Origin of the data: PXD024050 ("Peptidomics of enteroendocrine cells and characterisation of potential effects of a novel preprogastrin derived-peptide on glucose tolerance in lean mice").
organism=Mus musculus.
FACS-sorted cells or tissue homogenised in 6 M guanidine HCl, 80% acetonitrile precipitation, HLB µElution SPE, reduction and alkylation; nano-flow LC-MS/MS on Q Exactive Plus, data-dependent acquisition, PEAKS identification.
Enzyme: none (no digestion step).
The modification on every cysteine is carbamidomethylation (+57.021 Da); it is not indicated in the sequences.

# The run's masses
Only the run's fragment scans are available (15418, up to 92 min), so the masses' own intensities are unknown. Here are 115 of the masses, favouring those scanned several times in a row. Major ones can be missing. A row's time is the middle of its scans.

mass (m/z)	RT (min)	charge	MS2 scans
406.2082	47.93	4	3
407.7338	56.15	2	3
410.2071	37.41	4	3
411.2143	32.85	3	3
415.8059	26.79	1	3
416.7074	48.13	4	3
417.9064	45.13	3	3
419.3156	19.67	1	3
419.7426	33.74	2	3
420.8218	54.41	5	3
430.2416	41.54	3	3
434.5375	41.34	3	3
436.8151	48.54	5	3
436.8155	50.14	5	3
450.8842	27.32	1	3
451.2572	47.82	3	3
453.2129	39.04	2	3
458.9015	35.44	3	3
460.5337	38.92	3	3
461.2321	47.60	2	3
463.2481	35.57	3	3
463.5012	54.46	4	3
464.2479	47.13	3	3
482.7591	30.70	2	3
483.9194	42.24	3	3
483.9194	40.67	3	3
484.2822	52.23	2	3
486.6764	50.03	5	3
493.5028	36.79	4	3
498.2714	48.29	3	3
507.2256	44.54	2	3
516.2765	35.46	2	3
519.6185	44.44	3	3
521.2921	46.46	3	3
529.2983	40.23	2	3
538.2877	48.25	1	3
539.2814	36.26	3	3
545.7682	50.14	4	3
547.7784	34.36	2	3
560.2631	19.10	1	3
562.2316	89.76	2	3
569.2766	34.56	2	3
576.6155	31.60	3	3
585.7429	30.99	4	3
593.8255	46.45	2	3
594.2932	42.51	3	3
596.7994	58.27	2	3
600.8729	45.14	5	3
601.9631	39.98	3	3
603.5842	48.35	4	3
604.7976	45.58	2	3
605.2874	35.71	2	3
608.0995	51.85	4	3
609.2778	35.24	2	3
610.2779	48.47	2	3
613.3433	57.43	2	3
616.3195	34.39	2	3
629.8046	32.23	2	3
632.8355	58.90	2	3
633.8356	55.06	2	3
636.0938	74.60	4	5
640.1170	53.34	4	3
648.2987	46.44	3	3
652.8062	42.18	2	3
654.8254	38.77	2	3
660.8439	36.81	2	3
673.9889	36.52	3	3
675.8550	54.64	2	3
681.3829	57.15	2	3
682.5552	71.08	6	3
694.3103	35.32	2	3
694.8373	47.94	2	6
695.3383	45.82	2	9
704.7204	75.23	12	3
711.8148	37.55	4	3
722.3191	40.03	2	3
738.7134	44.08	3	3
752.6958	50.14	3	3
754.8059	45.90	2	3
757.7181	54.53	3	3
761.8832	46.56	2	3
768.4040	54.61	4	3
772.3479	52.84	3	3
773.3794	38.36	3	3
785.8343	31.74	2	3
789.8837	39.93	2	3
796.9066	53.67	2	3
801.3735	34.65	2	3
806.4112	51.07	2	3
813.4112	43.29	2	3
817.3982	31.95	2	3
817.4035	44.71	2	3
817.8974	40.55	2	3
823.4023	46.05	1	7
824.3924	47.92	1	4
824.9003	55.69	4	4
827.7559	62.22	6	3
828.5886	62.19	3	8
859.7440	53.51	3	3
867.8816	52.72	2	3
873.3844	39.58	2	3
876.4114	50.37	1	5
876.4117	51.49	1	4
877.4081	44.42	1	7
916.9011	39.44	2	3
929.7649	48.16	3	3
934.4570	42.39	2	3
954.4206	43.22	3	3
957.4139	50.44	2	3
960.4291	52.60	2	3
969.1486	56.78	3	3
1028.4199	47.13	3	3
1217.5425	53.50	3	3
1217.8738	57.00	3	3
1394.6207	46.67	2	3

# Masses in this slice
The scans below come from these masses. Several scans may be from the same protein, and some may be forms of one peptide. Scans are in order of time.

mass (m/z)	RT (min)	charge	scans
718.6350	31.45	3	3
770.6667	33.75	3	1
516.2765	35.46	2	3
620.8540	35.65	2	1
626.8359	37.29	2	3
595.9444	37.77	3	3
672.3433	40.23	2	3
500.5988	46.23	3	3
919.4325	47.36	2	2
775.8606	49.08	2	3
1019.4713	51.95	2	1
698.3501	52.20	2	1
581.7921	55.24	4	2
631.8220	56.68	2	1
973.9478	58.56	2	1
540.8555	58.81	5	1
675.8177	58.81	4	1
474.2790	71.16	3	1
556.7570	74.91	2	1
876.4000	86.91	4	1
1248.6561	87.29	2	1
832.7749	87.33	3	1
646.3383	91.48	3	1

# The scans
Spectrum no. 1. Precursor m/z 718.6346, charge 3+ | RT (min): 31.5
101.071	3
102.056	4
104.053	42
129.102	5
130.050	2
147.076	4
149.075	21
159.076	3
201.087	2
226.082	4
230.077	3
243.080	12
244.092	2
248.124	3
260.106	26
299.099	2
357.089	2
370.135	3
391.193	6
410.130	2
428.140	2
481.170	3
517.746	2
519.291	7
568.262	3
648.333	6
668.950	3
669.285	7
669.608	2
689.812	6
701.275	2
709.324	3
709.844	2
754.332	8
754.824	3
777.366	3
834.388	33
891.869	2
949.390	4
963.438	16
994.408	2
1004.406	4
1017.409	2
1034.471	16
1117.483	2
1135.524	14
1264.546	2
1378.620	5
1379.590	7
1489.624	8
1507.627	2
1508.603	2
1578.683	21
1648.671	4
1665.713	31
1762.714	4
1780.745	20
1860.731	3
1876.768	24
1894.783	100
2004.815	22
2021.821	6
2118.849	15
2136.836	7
Peak labels: y3 +RES 391.193, y4 +K 519.291, y5 +E 648.333, y6 +E 777.366, y7 +G 834.388, y8 +E 963.438, y9 +A 1034.471, y9 2+ 517.746, y10 +T 1135.524, y10 2+ 568.262, y11 +E 1264.546, y12 +N 1378.620, y12 2+ 689.812, y13 +E 1507.627, y13 2+ 754.332, y14 +A 1578.683, y15 +S 1665.713, y16 +D 1780.745, y17 +N 1894.783, b2 +MQ 260.106, y13-H2O 1489.624, y15-NH3 1648.671, y16-H2O 1762.714, y17-H2O 1876.768, y18-H2O 2004.815, b2-NH3 243.080, internal SA 159.076, internal AE 201.087, internal EN-H2O 226.082, internal ND 230.077, internal EN 244.092, imm Q 101.071, imm E 102.056, imm M 104.053
Candidates, best first: {"MQNDSAENETAEGEEKRES": 0.99}
From: Caldesmon 1 (Cald1, E9QA15)

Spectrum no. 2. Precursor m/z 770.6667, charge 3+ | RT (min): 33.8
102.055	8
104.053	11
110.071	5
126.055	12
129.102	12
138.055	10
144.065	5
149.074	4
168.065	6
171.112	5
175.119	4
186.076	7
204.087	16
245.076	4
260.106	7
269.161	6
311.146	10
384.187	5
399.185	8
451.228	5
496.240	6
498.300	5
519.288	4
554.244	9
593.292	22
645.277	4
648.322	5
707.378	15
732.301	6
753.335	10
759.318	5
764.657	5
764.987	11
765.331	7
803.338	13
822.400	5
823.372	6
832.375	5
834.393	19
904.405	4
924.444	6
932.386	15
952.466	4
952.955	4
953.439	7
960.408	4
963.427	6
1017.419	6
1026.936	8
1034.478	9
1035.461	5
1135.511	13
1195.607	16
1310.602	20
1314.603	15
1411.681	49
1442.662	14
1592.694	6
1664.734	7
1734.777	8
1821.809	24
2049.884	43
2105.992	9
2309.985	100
Relative to scan 1, the neutral mass is about 156.10 Da heavier. The peaks in common include that scan's y4, y5, y7, y8, y9 and y10.
Peak labels: y4 519.288, y5 +E 648.322, y7 +GE 834.393, y8 +E 963.427, y9 +A 1034.478, y10 +T 1135.511, b5 645.277, b6 +S 732.301, b7 +A 803.338, b8 +E 932.386, b17 2+ 960.408, b3-NH3 399.185, precursor-H2O 3+ 764.657, precursor-NH3 3+ 764.987, precursor 2309.985, imm E 102.055, imm M 104.053
Candidates, best first: {"RMQNDSAENETAEGEEKRES": 0.99}
From: Caldesmon 1 (Cald1, E9QA15)

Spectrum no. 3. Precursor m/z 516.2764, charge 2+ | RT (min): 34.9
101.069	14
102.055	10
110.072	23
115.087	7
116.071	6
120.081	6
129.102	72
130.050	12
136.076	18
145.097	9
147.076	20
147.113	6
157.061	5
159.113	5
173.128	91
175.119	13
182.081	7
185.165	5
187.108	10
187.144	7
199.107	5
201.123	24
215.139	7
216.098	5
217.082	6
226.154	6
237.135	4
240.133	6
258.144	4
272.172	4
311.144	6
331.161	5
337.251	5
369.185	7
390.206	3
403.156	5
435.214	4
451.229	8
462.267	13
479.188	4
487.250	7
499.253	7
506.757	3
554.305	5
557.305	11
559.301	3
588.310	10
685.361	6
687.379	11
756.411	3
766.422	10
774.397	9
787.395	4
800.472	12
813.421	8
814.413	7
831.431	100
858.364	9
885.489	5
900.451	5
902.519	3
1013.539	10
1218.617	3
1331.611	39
Peak labels: y1 +Q 147.076, y3 +PS 331.161, y5 +RT 588.310, y6 +V 687.379, y8 +GS 831.431, b2 +SL 201.123, b3 +G 258.144, y1-NH3 130.050, y2-H2O 216.098, y2-NH3 217.082, y8-H2O 813.421, b3-H2O 240.133, a2 173.128, internal SV-CO 159.113, internal SV 187.108, internal TP 199.107
Candidates, best first: {"SLGSVRTPSQ": 0.95}
From: Keratin, type I cytoskeletal 18 (Krt18, P05784) (or a close relative)

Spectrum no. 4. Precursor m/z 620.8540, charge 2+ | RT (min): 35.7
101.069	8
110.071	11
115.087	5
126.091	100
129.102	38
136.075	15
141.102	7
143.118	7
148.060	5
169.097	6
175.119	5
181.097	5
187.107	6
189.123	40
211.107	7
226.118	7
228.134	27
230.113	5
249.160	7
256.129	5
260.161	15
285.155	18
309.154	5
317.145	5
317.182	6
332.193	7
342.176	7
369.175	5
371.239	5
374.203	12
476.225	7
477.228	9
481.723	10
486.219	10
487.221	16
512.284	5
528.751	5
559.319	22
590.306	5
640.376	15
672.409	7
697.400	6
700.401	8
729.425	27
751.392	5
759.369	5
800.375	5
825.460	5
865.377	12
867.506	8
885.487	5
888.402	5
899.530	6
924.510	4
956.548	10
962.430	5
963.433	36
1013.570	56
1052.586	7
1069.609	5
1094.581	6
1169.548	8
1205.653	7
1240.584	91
Peak labels: y2 +AV 189.123, y3 +A 260.161, y4 +N 374.203, y9 956.548, b3 +NGL 285.155, b6 +KNL 640.376, b8 +NL 867.506, b10 +NA 1052.586
Candidates, best first: {"NGLKNLNLNAAV": 0.65, "NLGKNLNLNAAV": 0.25}
The order of two neighbouring residues is in doubt.
From: Ubiquitin carboxyl-terminal hydrolase 16 (Usp16, Q99LG0), if the peptide is right
Another precursor seems to contribute: GAVNVAKGAVQGGL (2+), giving b3 228.134, b4 342.176, b6 512.284, b8 697.400, y8 729.425, y10 899.530, y11 1013.570

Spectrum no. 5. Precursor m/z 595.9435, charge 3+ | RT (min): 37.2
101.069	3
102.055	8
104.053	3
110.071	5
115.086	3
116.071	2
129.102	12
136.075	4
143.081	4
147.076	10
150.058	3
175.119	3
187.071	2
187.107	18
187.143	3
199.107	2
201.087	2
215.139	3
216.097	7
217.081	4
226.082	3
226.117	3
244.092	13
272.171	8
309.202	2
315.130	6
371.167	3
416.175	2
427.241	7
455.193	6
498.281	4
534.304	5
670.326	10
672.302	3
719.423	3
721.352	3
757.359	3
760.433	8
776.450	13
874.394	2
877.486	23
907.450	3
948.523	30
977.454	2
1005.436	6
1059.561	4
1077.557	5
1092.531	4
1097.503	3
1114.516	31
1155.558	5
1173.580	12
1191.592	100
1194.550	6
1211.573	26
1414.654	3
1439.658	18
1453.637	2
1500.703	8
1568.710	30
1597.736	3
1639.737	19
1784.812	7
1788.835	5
Peak labels: y2 +AG 147.076, y7 672.302, b4 427.241, b5 +A 498.281, b7 +GD 670.326, b8 +S 757.359, b11 +KND 1114.516, b12 +P 1211.573, b14 +PM 1439.658, b15 +E 1568.710, b16 +A 1639.737, b11-NH3 1097.503, b12-NH3 1194.550, internal AGD 244.092, internal PPME 455.193, imm E 102.055, imm M 104.053
Candidates, best first: {"RGNVAGDSKNDPPMEAAG": 0.99}
From: Elongation factor 1-alpha 1 (Eef1a1, P10126)

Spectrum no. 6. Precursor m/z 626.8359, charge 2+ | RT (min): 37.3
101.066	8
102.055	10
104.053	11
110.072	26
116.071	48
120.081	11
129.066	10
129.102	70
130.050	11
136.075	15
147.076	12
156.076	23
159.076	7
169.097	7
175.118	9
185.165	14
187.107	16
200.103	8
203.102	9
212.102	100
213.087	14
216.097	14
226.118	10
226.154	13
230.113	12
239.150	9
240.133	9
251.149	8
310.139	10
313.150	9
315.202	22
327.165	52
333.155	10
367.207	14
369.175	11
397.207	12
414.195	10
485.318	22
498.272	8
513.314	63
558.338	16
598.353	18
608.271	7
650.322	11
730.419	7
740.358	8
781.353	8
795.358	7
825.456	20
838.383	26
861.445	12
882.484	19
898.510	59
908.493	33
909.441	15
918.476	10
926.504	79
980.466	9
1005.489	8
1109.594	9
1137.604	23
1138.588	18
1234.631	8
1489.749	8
Peak labels: y1 +P 116.071, y2 +N 230.113, y3 +P 327.165, y7 740.358, b5 513.314, b8 +PSQ 825.456, b9 +T 926.504, b11 +PN 1137.604, y2-H2O 212.102, y2-NH3 213.087, y3-NH3 310.139, y10-NH3 980.466, b2-NH3 239.150, b9-H2O 908.493, a5 485.318, a9 898.510, internal PSQ 313.150, internal PSQT 414.195
Candidates, best first: {"VRTGVPSQTPNP": 0.90}
From: Mucin-13 (Muc13, P19467)

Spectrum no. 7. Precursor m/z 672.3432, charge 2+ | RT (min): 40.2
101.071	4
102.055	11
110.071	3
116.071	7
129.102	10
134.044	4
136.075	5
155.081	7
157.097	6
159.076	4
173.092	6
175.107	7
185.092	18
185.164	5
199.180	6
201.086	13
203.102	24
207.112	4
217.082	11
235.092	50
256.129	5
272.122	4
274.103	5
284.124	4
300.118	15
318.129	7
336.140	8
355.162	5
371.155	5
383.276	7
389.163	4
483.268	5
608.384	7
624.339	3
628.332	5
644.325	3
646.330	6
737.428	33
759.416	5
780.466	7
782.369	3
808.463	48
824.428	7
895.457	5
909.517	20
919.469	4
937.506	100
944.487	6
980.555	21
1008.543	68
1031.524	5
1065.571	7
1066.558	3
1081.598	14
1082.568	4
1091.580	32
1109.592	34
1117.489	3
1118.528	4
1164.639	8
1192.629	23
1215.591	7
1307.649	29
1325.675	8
Peak labels: y1 +D 134.044, y2 +T 235.092, y3 +T 336.140, b3 +LIR 383.276, b6 +GPA 608.384, b7 +E 737.428, b8 +A 808.463, b9 +E 937.506, b10 +A 1008.543, b11 +T 1109.592, y2-H2O 217.082, y3-H2O 318.129, y4-H2O 389.163, b11-H2O 1091.580, b12-H2O 1192.629, a2 199.180, a8 780.466, a9 909.517, a10 980.555, a11 1081.598, internal GP 155.081, internal AT 173.092, internal TT-CO 175.107, internal TT-H2O 185.092, internal AE 201.086, internal TT 203.102, internal AEA 272.122, internal GPAE 355.162, imm E 102.055
Candidates, best first: {"LIRGPAEAEATTD": 0.99}
From: Twinfilin-1 (Twf1, Q91YR1)

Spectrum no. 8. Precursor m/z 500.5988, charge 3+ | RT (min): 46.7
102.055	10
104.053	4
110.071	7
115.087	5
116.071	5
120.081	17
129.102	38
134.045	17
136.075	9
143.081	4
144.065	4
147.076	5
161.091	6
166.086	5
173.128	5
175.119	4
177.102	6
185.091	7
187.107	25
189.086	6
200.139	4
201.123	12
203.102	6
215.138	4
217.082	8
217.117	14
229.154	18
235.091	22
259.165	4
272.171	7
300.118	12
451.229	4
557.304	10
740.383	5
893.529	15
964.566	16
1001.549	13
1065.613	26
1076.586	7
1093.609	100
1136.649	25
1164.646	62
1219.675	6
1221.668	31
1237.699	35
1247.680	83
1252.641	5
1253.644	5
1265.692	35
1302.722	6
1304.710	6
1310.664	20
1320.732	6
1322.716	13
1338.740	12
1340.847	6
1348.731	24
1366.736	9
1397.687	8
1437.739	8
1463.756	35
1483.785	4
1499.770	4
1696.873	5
Compared with scan 7, the neutral mass is about 156.10 Da heavier. The peaks in common include that scan's y1 and y2. Moved by the same mass: that scan's b7 to 893.529 (b8 here), b8 to 964.566 (b9 here), b9 to 1093.609 (b10 here), b10 to 1164.646 (b11 here), b11 to 1265.692 (b12 here).
Peak labels: y1 +D 134.045, y2 +T 235.091, b8 893.529, b9 +A 964.566, b10 +E 1093.609, b11 +A 1164.646, b12 +T 1265.692, b13 +T 1366.736, y2-H2O 217.082, b10-NH3 1076.586, b12-H2O 1247.680, b13-H2O 1348.731, a10 1065.613, a11 1136.649, a12 1237.699, a13 1338.740, precursor 1499.770, internal TT-H2O 185.091, internal TT 203.102, imm E 102.055
Candidates, best first: {"RLIRGPAEAEATTD": 0.90}
From: Twinfilin-1 (Twf1, Q91YR1)

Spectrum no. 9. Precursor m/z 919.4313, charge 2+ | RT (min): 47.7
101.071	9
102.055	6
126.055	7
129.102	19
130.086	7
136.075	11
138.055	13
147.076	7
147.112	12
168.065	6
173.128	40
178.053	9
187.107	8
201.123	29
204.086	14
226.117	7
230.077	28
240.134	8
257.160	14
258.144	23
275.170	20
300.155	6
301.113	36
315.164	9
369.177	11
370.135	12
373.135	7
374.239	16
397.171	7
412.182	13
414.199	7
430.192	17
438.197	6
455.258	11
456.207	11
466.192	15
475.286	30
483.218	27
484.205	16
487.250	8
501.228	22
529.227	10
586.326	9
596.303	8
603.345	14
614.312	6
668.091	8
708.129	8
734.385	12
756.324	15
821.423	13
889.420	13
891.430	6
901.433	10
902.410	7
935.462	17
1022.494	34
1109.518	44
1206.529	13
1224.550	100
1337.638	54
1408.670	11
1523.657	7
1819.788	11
Peak labels: y1 +K 147.112, y2 +Q 275.170, y3 +V 374.239, y4 +T 475.286, y5 +Q 603.345, y6 +M 734.385, y7 +S 821.423, y8 +N 935.462, y9 +S 1022.494, y10 +S 1109.518, y11 +D 1224.550, y12 +L 1337.638, y13 +A 1408.670, b2 +SL 201.123, b3 +N 315.164, b4 +D 430.192, b5 +A 501.228, b6 +L 614.312, y1-H2O 129.102, y1-NH3 130.086, y2-H2O 257.160, y2-NH3 258.144, y11-H2O 1206.529, b4-H2O 412.182, b5-H2O 483.218, b5-NH3 484.205, b6-H2O 596.303, a2 173.128, internal ND 230.077, internal DAL 300.155, internal NDA 301.113, internal LNDA 414.199, imm Q 101.071
Candidates, best first: {"SLNDALDSSNSMQTVQK": 0.99}
From: Keratin, type I cytoskeletal 18 (Krt18, P05784) (or a close relative)

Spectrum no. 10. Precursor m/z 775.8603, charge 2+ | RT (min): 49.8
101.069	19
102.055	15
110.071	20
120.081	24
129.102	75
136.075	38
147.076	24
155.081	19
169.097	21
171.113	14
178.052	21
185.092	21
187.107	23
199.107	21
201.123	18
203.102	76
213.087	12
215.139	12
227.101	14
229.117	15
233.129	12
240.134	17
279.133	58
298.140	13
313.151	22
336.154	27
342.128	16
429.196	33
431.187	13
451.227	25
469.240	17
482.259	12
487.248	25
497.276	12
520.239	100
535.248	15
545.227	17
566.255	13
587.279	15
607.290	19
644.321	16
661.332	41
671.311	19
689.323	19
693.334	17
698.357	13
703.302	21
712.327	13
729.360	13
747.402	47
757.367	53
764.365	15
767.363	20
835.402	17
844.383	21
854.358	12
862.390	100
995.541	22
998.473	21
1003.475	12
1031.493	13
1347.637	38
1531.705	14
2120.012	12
Peak labels: y2 +PY 279.133, y3 +G 336.154, y5 +PS 520.239, y9 862.390, b8 689.323, y9-H2O 844.383, b8-H2O 671.311, a8 661.332, internal PSAG 313.151, internal PSAGGV 469.240, imm Y 136.075
Candidates, best first: {"GYPSAGGVPSGTPSGPY": 0.90}
From: Peflin (Pef1, Q8BFY6)

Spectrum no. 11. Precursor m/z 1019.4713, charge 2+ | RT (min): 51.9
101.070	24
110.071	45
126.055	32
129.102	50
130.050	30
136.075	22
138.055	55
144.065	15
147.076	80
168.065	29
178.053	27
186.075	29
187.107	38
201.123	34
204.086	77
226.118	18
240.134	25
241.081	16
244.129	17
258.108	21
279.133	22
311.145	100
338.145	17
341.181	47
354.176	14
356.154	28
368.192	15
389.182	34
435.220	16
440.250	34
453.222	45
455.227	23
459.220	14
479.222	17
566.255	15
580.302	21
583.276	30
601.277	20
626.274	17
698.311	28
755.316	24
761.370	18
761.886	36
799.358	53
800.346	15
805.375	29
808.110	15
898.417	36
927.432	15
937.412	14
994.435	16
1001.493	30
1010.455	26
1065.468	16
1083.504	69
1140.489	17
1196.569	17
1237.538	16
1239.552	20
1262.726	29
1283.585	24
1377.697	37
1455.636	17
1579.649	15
Peak labels: y3 +EAH 356.154, y4 +V 455.227, y5 +Q 583.276, y6 +D 698.311, y7 +T 799.358, y8 +V 898.417, y10 +GQ 1083.504, y11 +L 1196.569, b2 +(-17.03)-QK 240.134, b3 +Q 368.192, b5 +EE 626.274, b6 +E 755.316, b10 1140.489, b13 +VTD 1455.636, y3-H2O 338.145, y5-NH3 566.255, b4-H2O 479.222, b8-H2O 937.412, b9-H2O 994.435, precursor-H2O 2+ 1010.455, imm Q 101.070, imm H 110.071
Candidates, best first: {"(-17.03)-QKQEEESLGQVTDQVEAH": 0.99}
From: Caldesmon 1 (Cald1, E9QA15)

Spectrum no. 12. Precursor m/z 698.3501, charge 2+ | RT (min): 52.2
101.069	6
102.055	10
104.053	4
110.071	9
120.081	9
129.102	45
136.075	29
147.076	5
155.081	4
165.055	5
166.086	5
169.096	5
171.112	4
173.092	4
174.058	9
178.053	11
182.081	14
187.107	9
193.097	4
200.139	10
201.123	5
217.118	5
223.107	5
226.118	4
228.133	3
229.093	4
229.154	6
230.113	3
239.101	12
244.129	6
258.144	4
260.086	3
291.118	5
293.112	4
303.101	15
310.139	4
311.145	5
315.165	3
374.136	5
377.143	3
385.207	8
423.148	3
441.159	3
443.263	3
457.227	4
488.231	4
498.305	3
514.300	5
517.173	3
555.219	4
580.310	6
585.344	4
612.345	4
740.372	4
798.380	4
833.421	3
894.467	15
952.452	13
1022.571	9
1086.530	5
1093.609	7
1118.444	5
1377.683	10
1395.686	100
Peak labels: y1 +F 166.086, y2 +G 223.107, y3 +S 310.139, y6 +KAA 580.310, y10 894.467, y11 +K 1022.571, y12 +A 1093.609, b1 +(+42.01)-M 174.058, b2 +E 303.101, b3 +A 374.136, b8-H2O 798.380, precursor 1395.686, imm E 102.055, imm M 104.053, imm F 120.081
Candidates, best first: {"(+42.01)-MEAKGGTVKAASGF": 0.99}
From: Annexin A4 (Anxa4, P97429)

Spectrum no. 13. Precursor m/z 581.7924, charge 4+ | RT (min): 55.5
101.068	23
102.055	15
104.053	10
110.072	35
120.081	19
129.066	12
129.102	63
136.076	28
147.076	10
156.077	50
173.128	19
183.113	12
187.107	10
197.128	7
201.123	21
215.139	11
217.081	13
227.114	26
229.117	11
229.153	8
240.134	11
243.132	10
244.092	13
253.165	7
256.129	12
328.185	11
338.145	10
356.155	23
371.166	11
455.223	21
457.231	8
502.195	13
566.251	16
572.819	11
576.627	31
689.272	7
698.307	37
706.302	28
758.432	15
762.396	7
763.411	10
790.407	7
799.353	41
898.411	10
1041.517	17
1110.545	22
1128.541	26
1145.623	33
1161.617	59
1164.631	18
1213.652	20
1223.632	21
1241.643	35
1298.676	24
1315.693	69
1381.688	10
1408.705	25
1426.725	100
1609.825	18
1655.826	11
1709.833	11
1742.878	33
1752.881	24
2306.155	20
Relative to scan 11, this peptide measures about 286.21 Da heavier. The peaks in common include that scan's y3, y4, y6, y7 and y8. Moved by the same mass: that scan's b6 to 1041.517 (b8 here), b10 to 1426.725 (b12 here).
Peak labels: y1 +H 156.077, y2 +A 227.114, y3 +E 356.155, y4 +V 455.223, y6 +DQ 698.307, y7 +T 799.353, y8 +V 898.411, b8 1041.517, b10 +SL 1241.643, b11 +G 1298.676, b12 +Q 1426.725, b13 2+ +V 763.411, y3-H2O 338.145, y5-NH3 566.251, b2-NH3 253.165, b9-H2O 1110.545, b10-H2O 1223.632, b12-H2O 1408.705, b14-NH3 1609.825, a10 1213.652, imm E 102.055, imm H 110.072
Candidates, best first: {"LRQKQEEESLGQVTDQVEAH": 0.99}
From: Caldesmon 1 (Cald1, E9QA15)

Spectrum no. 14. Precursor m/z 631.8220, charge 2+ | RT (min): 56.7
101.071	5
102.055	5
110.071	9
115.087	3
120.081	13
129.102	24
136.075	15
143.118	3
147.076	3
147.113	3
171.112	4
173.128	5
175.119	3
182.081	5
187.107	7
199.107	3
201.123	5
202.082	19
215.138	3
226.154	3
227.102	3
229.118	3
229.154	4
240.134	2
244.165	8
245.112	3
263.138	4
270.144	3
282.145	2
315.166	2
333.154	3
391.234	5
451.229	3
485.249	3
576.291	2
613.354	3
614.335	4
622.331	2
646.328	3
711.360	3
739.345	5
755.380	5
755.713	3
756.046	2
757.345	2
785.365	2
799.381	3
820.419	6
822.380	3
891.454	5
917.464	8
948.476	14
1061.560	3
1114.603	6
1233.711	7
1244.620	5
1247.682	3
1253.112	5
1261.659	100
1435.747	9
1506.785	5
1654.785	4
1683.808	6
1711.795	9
Peak labels: y1 +K 147.113, y2 +P 244.165, y3 +F 391.234, y7 820.419, y8 +A 891.454, y9 +G 948.476, y10 +L 1061.560, b2 +SN 202.082, b3 +L 315.166, y1-H2O 129.102, y2-H2O 226.154, imm F 120.081
Candidates, best first: {"SNLGADNSIFPK": 0.99}
From: Mucin-13 (Muc13, P19467)

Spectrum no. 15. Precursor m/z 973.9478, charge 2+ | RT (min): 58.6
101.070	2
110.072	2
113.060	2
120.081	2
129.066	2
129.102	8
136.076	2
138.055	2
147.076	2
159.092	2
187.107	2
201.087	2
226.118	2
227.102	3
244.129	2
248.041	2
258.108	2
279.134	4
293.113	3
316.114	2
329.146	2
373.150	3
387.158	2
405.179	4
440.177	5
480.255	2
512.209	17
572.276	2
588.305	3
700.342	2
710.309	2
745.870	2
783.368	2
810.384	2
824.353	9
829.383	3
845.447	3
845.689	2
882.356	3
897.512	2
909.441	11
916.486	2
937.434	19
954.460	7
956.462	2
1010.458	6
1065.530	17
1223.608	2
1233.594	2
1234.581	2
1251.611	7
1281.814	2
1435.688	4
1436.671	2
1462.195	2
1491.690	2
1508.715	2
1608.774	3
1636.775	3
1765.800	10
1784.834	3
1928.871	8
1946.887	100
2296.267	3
Peak labels: y8 882.356, y9 +K 1010.458, y13 1435.688, b4 512.209, b6 +PT 710.309, b7 +N 824.353, b8 +I 937.434, b9 +K 1065.530, b10 +W 1251.611, b13 +GEA 1508.715, b14 2+ +G 783.368, b15 +A 1636.775, b16 +E 1765.800, y2-H2O 293.113, b10-H2O 1233.594, b10-NH3 1234.581, b13-NH3 1491.690, b15-NH3 2+ 810.384, a8 909.441, a10 1223.608, a15 1608.774, precursor 1946.887, internal GEA 258.108, internal EAGA 329.146, internal WGE 373.150, imm Q 101.070, imm Y 136.076, imm W 159.092
Candidates, best first: {"(-17.03)-QERDPTNIKWGEAGAEY": 0.99}
From: Glyceraldehyde-3-phosphate dehydrogenase (Gapdh, P16858)

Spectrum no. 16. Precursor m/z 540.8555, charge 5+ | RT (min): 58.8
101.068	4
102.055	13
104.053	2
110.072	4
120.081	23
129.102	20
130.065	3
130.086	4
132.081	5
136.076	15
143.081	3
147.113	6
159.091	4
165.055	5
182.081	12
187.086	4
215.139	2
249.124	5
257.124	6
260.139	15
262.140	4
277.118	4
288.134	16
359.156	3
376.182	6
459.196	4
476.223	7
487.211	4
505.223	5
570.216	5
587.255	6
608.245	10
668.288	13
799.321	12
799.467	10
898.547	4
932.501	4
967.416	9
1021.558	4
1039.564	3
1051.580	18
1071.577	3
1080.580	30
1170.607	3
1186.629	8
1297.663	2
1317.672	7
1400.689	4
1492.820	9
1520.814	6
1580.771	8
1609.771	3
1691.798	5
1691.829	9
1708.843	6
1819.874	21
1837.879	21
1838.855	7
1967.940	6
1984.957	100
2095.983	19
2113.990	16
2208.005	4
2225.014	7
Peak labels: y1 +K 147.113, y2 +D 262.140, y3 +N 376.182, y4 +E 505.223, y5 +Y 668.288, y6 +M 799.321, y8 +PA 967.416, y13 1580.771, y14 +Q 1708.843, y15 +E 1837.879, y16 +F 1984.957, y17 +E 2113.990, b2 +TW 288.134, b4 +GN 459.196, b5 +Q 587.255, y1-H2O 129.102, y1-NH3 130.086, y3-NH3 359.156, y4-H2O 487.211, y14-NH3 1691.829, y15-H2O 1819.874, y16-NH3 1967.940, y17-H2O 2095.983, y18-NH3 2225.014, a2 260.139, internal EF-CO 249.124, internal EF 277.118, imm E 102.055, imm M 104.053, imm F 120.081, imm Y 136.076, imm W 159.091
Candidates, best first: {"TWGNQEFEQSKRKNPAMYENDK": 0.99}
From: Cytochrome b-c1 complex subunit 8 (Uqcrq, Q9CQ69)

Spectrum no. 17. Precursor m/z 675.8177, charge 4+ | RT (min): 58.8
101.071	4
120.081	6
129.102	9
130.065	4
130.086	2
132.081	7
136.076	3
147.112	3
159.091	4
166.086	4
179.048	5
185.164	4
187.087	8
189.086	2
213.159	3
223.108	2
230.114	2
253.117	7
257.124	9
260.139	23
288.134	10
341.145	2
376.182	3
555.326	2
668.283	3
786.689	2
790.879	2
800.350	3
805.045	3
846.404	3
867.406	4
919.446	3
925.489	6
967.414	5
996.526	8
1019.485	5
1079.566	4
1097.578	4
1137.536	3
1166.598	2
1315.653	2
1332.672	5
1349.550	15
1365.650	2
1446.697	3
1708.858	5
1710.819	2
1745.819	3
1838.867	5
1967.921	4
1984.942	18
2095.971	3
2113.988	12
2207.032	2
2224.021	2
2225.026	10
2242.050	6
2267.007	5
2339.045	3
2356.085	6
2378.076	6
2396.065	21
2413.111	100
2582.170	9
Same neutral mass as scan 16, at another charge and at about the same time. Shared peaks include scan 16's b2, y1, y3, y5, y8, y14, y16 and y17.
Peak labels: y1 +K 147.112, y3 +ND 376.182, y4 2+ +E 253.117, y5 +Y 668.283, y8 +PAM 967.414, y11 +RKN 1365.650, y14 +QSK 1708.858, y15 2+ +E 919.446, y16 +F 1984.942, y17 +E 2113.988, y18 +Q 2242.050, y19 +N 2356.085, y20 +G 2413.111, y20 3+ 805.045, b2 +TW 288.134, b14 2+ 867.406, y1-H2O 129.102, y1-NH3 130.086, y14-NH3 2+ 846.404, y16-NH3 1967.921, y17-H2O 2095.971, y18-H2O 2224.021, y18-NH3 2225.026, y19-NH3 2339.045, y20-NH3 2396.065, y21-NH3 2582.170, a2 260.139, imm Q 101.071, imm F 120.081, imm Y 136.076, imm W 159.091
Candidates, best first: {"TWGNQEFEQSKRKNPAMYENDK": 0.99}
From: Cytochrome b-c1 complex subunit 8 (Uqcrq, Q9CQ69)
Another precursor seems to contribute: IVDARPAMAATSF (2+), giving y1 166.086, b2 213.159, b5 555.326, b9 925.489, b10 996.526, b11 1097.578, y11 1137.536

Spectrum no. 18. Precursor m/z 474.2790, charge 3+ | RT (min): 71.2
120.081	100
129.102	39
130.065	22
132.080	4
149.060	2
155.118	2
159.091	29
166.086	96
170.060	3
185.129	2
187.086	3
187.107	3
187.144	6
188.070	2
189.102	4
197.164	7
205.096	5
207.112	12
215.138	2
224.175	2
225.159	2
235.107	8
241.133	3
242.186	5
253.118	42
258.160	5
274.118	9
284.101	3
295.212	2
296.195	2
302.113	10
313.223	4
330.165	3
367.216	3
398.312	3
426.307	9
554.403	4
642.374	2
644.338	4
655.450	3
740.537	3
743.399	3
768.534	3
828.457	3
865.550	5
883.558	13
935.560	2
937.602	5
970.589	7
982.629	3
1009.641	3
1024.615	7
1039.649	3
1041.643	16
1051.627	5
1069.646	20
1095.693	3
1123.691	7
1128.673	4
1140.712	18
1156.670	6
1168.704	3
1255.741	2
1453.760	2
Peak labels: y1 +F 166.086, y2 +S 253.118, b2 +KL 242.186, b3 +A 313.223, b4 +L 426.307, b5 +K 554.403, b6 +T 655.450, b7 +I 768.534, b8 +D 883.558, b9 +W 1069.646, b10 +V 1168.704, b11 +S 1255.741, y2-H2O 235.107, b2-H2O 224.175, b2-NH3 225.159, b3-H2O 295.212, b3-NH3 296.195, b8-H2O 865.550, b9-H2O 1051.627, a4 398.312, a7 740.537, a9 1041.643, a10 1140.712, internal LA 185.129, internal VS 187.107, internal TI-CO 187.144, internal TI 215.138, internal DW-CO 274.118, internal DW 302.113, internal TID 330.165, imm F 120.081, imm W 159.091
Candidates, best first: {"KLALKTIDWVSF": 0.99}
From: ATP synthase peripheral stalk subunit d, mitochondrial (Atp5pd, Q9DCX2)

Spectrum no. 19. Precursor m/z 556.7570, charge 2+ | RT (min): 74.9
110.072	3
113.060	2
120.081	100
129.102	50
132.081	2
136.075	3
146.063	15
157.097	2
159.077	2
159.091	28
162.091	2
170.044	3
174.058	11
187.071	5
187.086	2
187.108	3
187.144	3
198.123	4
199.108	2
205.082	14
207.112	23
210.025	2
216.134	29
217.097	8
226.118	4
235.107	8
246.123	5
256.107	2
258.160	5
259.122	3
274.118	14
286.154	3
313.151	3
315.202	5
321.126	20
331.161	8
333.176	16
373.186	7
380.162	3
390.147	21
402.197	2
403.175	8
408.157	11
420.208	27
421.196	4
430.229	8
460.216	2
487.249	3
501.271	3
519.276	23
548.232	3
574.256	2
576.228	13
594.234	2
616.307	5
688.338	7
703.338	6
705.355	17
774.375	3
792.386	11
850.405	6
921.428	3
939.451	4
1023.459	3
Peak labels: y2 +DA 205.082, y3 +K 333.176, y4 +S 420.208, y5 +V 519.276, y6 +W 705.355, y7 +S 792.386, y8 +F 939.451, b1 +(+42.01)-M 174.058, b2 +F 321.126, b3 +S 408.157, b4 +W 594.234, b8 1023.459, y2-H2O 187.071, y4-H2O 402.197, y5-H2O 501.271, y7-H2O 774.375, b3-H2O 390.147, b4-H2O 576.228, a1 146.063, a3 380.162, internal VS 187.108, internal SK-H2O 198.123, internal FS-CO 207.112, internal SK 216.134, internal FS-H2O 217.097, internal FS 235.107, internal SW-CO 246.123, internal SW-H2O 256.107, internal WV-CO 258.160, internal SW 274.118, internal WV 286.154, internal SKD-H2O 313.151, internal VSK 315.202, internal SKD 331.161, internal SWV 373.186, internal VSKD 430.229, internal SWVS 460.216, imm F 120.081, imm W 159.091
Candidates, best first: {"(+42.01)-MFSWVSKDA": 0.99}
From: EH domain-containing protein 1 (Ehd1, Q9WVK4)

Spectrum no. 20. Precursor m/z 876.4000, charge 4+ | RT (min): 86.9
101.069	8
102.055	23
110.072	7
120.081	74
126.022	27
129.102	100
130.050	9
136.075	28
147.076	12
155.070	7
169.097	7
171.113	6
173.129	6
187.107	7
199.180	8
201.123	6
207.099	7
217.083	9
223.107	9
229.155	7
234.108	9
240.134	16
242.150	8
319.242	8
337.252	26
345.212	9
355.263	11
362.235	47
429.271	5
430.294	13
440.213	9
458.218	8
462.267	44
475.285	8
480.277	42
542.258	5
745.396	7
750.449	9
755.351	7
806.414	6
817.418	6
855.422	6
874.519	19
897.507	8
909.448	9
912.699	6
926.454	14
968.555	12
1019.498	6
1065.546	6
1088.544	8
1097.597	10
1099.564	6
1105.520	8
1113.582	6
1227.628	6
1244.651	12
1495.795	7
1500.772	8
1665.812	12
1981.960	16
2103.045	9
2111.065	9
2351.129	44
Peak labels: nothing assigned
Candidates, best first: none found

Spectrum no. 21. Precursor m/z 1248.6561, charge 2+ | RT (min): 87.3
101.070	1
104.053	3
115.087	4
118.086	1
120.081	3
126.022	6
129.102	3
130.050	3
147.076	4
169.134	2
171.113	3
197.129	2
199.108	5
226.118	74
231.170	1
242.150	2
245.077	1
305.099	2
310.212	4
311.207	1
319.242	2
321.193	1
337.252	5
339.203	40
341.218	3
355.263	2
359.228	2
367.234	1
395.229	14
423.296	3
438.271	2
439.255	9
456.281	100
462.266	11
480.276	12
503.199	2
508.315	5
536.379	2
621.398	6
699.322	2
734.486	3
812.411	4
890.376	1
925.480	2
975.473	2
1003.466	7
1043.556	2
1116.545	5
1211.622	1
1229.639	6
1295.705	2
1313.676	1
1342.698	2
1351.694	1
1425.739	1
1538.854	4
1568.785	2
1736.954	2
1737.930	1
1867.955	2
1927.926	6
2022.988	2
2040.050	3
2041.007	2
Peak labels: y1 +V 118.086, y2 +L 231.170, y3 +Q 359.228, y4 +P 456.281, y10 1043.556, b2 +(+42.01)-MM 305.099, b4 +PT 503.199, b6 +PV 699.322, b7 +I 812.411, b8 +L 925.480, b11 +LKE 1295.705, b14 +GTD 1568.785, b18 1927.926, b19 +I 2041.007, y3-H2O 341.218, y4-H2O 438.271, y4-NH3 439.255, b19-H2O 2022.988, internal PVI 310.212, internal IPQ 339.203, internal PTPV 395.229, internal PVIL 423.296, internal PTPVI 508.315, internal PVILL 536.379, internal PTPVIL 621.398, imm Q 101.070, imm M 104.053
Candidates, best first: {"(+42.01)-MMPTPVILLKEGTDSSQGIPQLV": 0.99}
From: T-complex protein 1 subunit eta (Cct7, P80313)

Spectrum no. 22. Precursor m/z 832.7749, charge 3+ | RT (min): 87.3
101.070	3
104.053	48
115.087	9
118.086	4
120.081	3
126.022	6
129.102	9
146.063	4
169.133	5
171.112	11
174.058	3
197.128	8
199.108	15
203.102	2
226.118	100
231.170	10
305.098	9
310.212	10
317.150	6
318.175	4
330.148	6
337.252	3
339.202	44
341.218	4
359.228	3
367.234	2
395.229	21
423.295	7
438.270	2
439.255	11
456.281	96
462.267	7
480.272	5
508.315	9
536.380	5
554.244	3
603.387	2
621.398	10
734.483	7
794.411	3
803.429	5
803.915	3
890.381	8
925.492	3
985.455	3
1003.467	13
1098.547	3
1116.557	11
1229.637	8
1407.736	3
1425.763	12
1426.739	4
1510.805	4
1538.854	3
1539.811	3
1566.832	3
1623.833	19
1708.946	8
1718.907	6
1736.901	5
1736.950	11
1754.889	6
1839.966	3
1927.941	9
The same neutral mass as scan 21, at another charge and at about the same time. Recurring here: that scan's b2, b8, b18, y1, y2, y3 and y4.
Peak labels: y1 +V 118.086, y2 +L 231.170, y3 +Q 359.228, y4 +P 456.281, b1 +(+42.01)-M 174.058, b2 +M 305.098, b8 925.492, b18 1927.941, y3-H2O 341.218, y4-H2O 438.270, y4-NH3 439.255, a1 146.063, internal PVI 310.212, internal MPT 330.148, internal IPQ 339.202, internal PTPV 395.229, internal PVIL 423.295, internal PTPVI 508.315, internal PVILL 536.380, internal PTPVIL 621.398, imm Q 101.070, imm M 104.053
Candidates, best first: {"(+42.01)-MMPTPVILLKEGTDSSQGIPQLV": 0.90}
From: T-complex protein 1 subunit eta (Cct7, P80313)

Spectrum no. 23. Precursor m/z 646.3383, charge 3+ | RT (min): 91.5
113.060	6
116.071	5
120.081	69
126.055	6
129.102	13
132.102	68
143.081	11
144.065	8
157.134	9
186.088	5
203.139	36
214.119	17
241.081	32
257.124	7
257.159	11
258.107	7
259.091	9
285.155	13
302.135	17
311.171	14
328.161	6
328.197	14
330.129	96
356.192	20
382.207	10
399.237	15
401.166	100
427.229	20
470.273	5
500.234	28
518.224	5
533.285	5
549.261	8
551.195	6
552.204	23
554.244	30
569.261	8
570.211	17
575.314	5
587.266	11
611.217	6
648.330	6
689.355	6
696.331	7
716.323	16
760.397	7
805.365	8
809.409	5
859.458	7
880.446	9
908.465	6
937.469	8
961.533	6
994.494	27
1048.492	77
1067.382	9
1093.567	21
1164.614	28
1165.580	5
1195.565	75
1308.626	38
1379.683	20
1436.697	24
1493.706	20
Peak labels: y1 +I 132.102, y2 +A 203.139, b1 +(+42.01)-T 144.065, b2 +D 259.091, b3 +A 330.129, b4 +A 401.166, b5 +V 500.234, b6 +S 587.266, b8 +FA 805.365, b10 +KD 1048.492, b11 +F 1195.565, b13 +LA 1379.683, b14 +G 1436.697, b15 +G 1493.706, b2-H2O 241.081, b6-H2O 569.261, b7-H2O 716.323, a1 116.071, a3 302.135, internal AA 143.081, internal AGG 186.088, internal GGV 214.119, internal DAA 258.107, internal AGGV 285.155, imm F 120.081
Candidates, best first: {"(+42.01)-TDAAVSFAKDFLAGGVAAAI": 0.99}
From: ADP/ATP translocase 2 (Slc25a5, P51881)

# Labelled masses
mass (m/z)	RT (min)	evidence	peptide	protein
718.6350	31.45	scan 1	MQNDSAENETAEGEEKRES	Cald1
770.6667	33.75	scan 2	RMQNDSAENETAEGEEKRES	Cald1
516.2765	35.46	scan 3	SLGSVRTPSQ	Krt18 (or a close relative)
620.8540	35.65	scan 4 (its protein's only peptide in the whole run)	NGLKNLNLNAAV (uncertain)	Usp16, if the peptide is right (rests on one peptide)
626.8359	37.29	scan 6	VRTGVPSQTPNP	Muc13
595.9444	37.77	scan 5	RGNVAGDSKNDPPMEAAG	Eef1a1
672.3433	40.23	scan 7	LIRGPAEAEATTD	Twf1
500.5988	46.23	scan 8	RLIRGPAEAEATTD	Twf1
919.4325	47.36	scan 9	SLNDALDSSNSMQTVQK	Krt18 (or a close relative)
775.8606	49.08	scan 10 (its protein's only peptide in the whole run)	GYPSAGGVPSGTPSGPY	Pef1 (rests on one peptide)
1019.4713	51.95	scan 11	(-17.03)-QKQEEESLGQVTDQVEAH	Cald1
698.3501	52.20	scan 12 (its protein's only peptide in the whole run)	(+42.01)-MEAKGGTVKAASGF	Anxa4 (rests on one peptide)
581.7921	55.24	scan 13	LRQKQEEESLGQVTDQVEAH	Cald1
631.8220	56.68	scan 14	SNLGADNSIFPK	Muc13
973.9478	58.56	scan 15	(-17.03)-QERDPTNIKWGEAGAEY	Gapdh
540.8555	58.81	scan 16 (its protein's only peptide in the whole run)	TWGNQEFEQSKRKNPAMYENDK	Uqcrq (rests on one peptide)
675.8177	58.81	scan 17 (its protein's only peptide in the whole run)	TWGNQEFEQSKRKNPAMYENDK	Uqcrq (rests on one peptide)
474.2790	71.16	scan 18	KLALKTIDWVSF	Atp5pd
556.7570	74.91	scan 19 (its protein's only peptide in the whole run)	(+42.01)-MFSWVSKDA	Ehd1 (rests on one peptide)
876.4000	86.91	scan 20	unknown	-
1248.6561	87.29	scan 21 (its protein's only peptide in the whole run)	(+42.01)-MMPTPVILLKEGTDSSQGIPQLV	Cct7 (rests on one peptide)
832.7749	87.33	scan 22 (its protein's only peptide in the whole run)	(+42.01)-MMPTPVILLKEGTDSSQGIPQLV	Cct7 (rests on one peptide)
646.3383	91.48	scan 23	(+42.01)-TDAAVSFAKDFLAGGVAAAI	Slc25a5

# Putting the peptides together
- Scans 1, 2, 11 and 13: 4 peptides of Caldesmon 1 (Cald1, E9QA15). These scans cover residues 50-69 and 136-155 of its 768 residues.
- Scans 3 and 9: 2 peptides of Keratin, type I cytoskeletal 18 (Krt18, P05784). These scans cover residues 16-25 and 384-400 of its 423 residues.
- Scans 6 and 14: 2 peptides of Mucin-13 (Muc13, P19467). These scans cover residues 538-561 of its 573 residues.
- Scans 7 and 8: 2 peptides of Twinfilin-1 (Twf1, Q91YR1). These scans cover residues 337-350 of its 350 residues.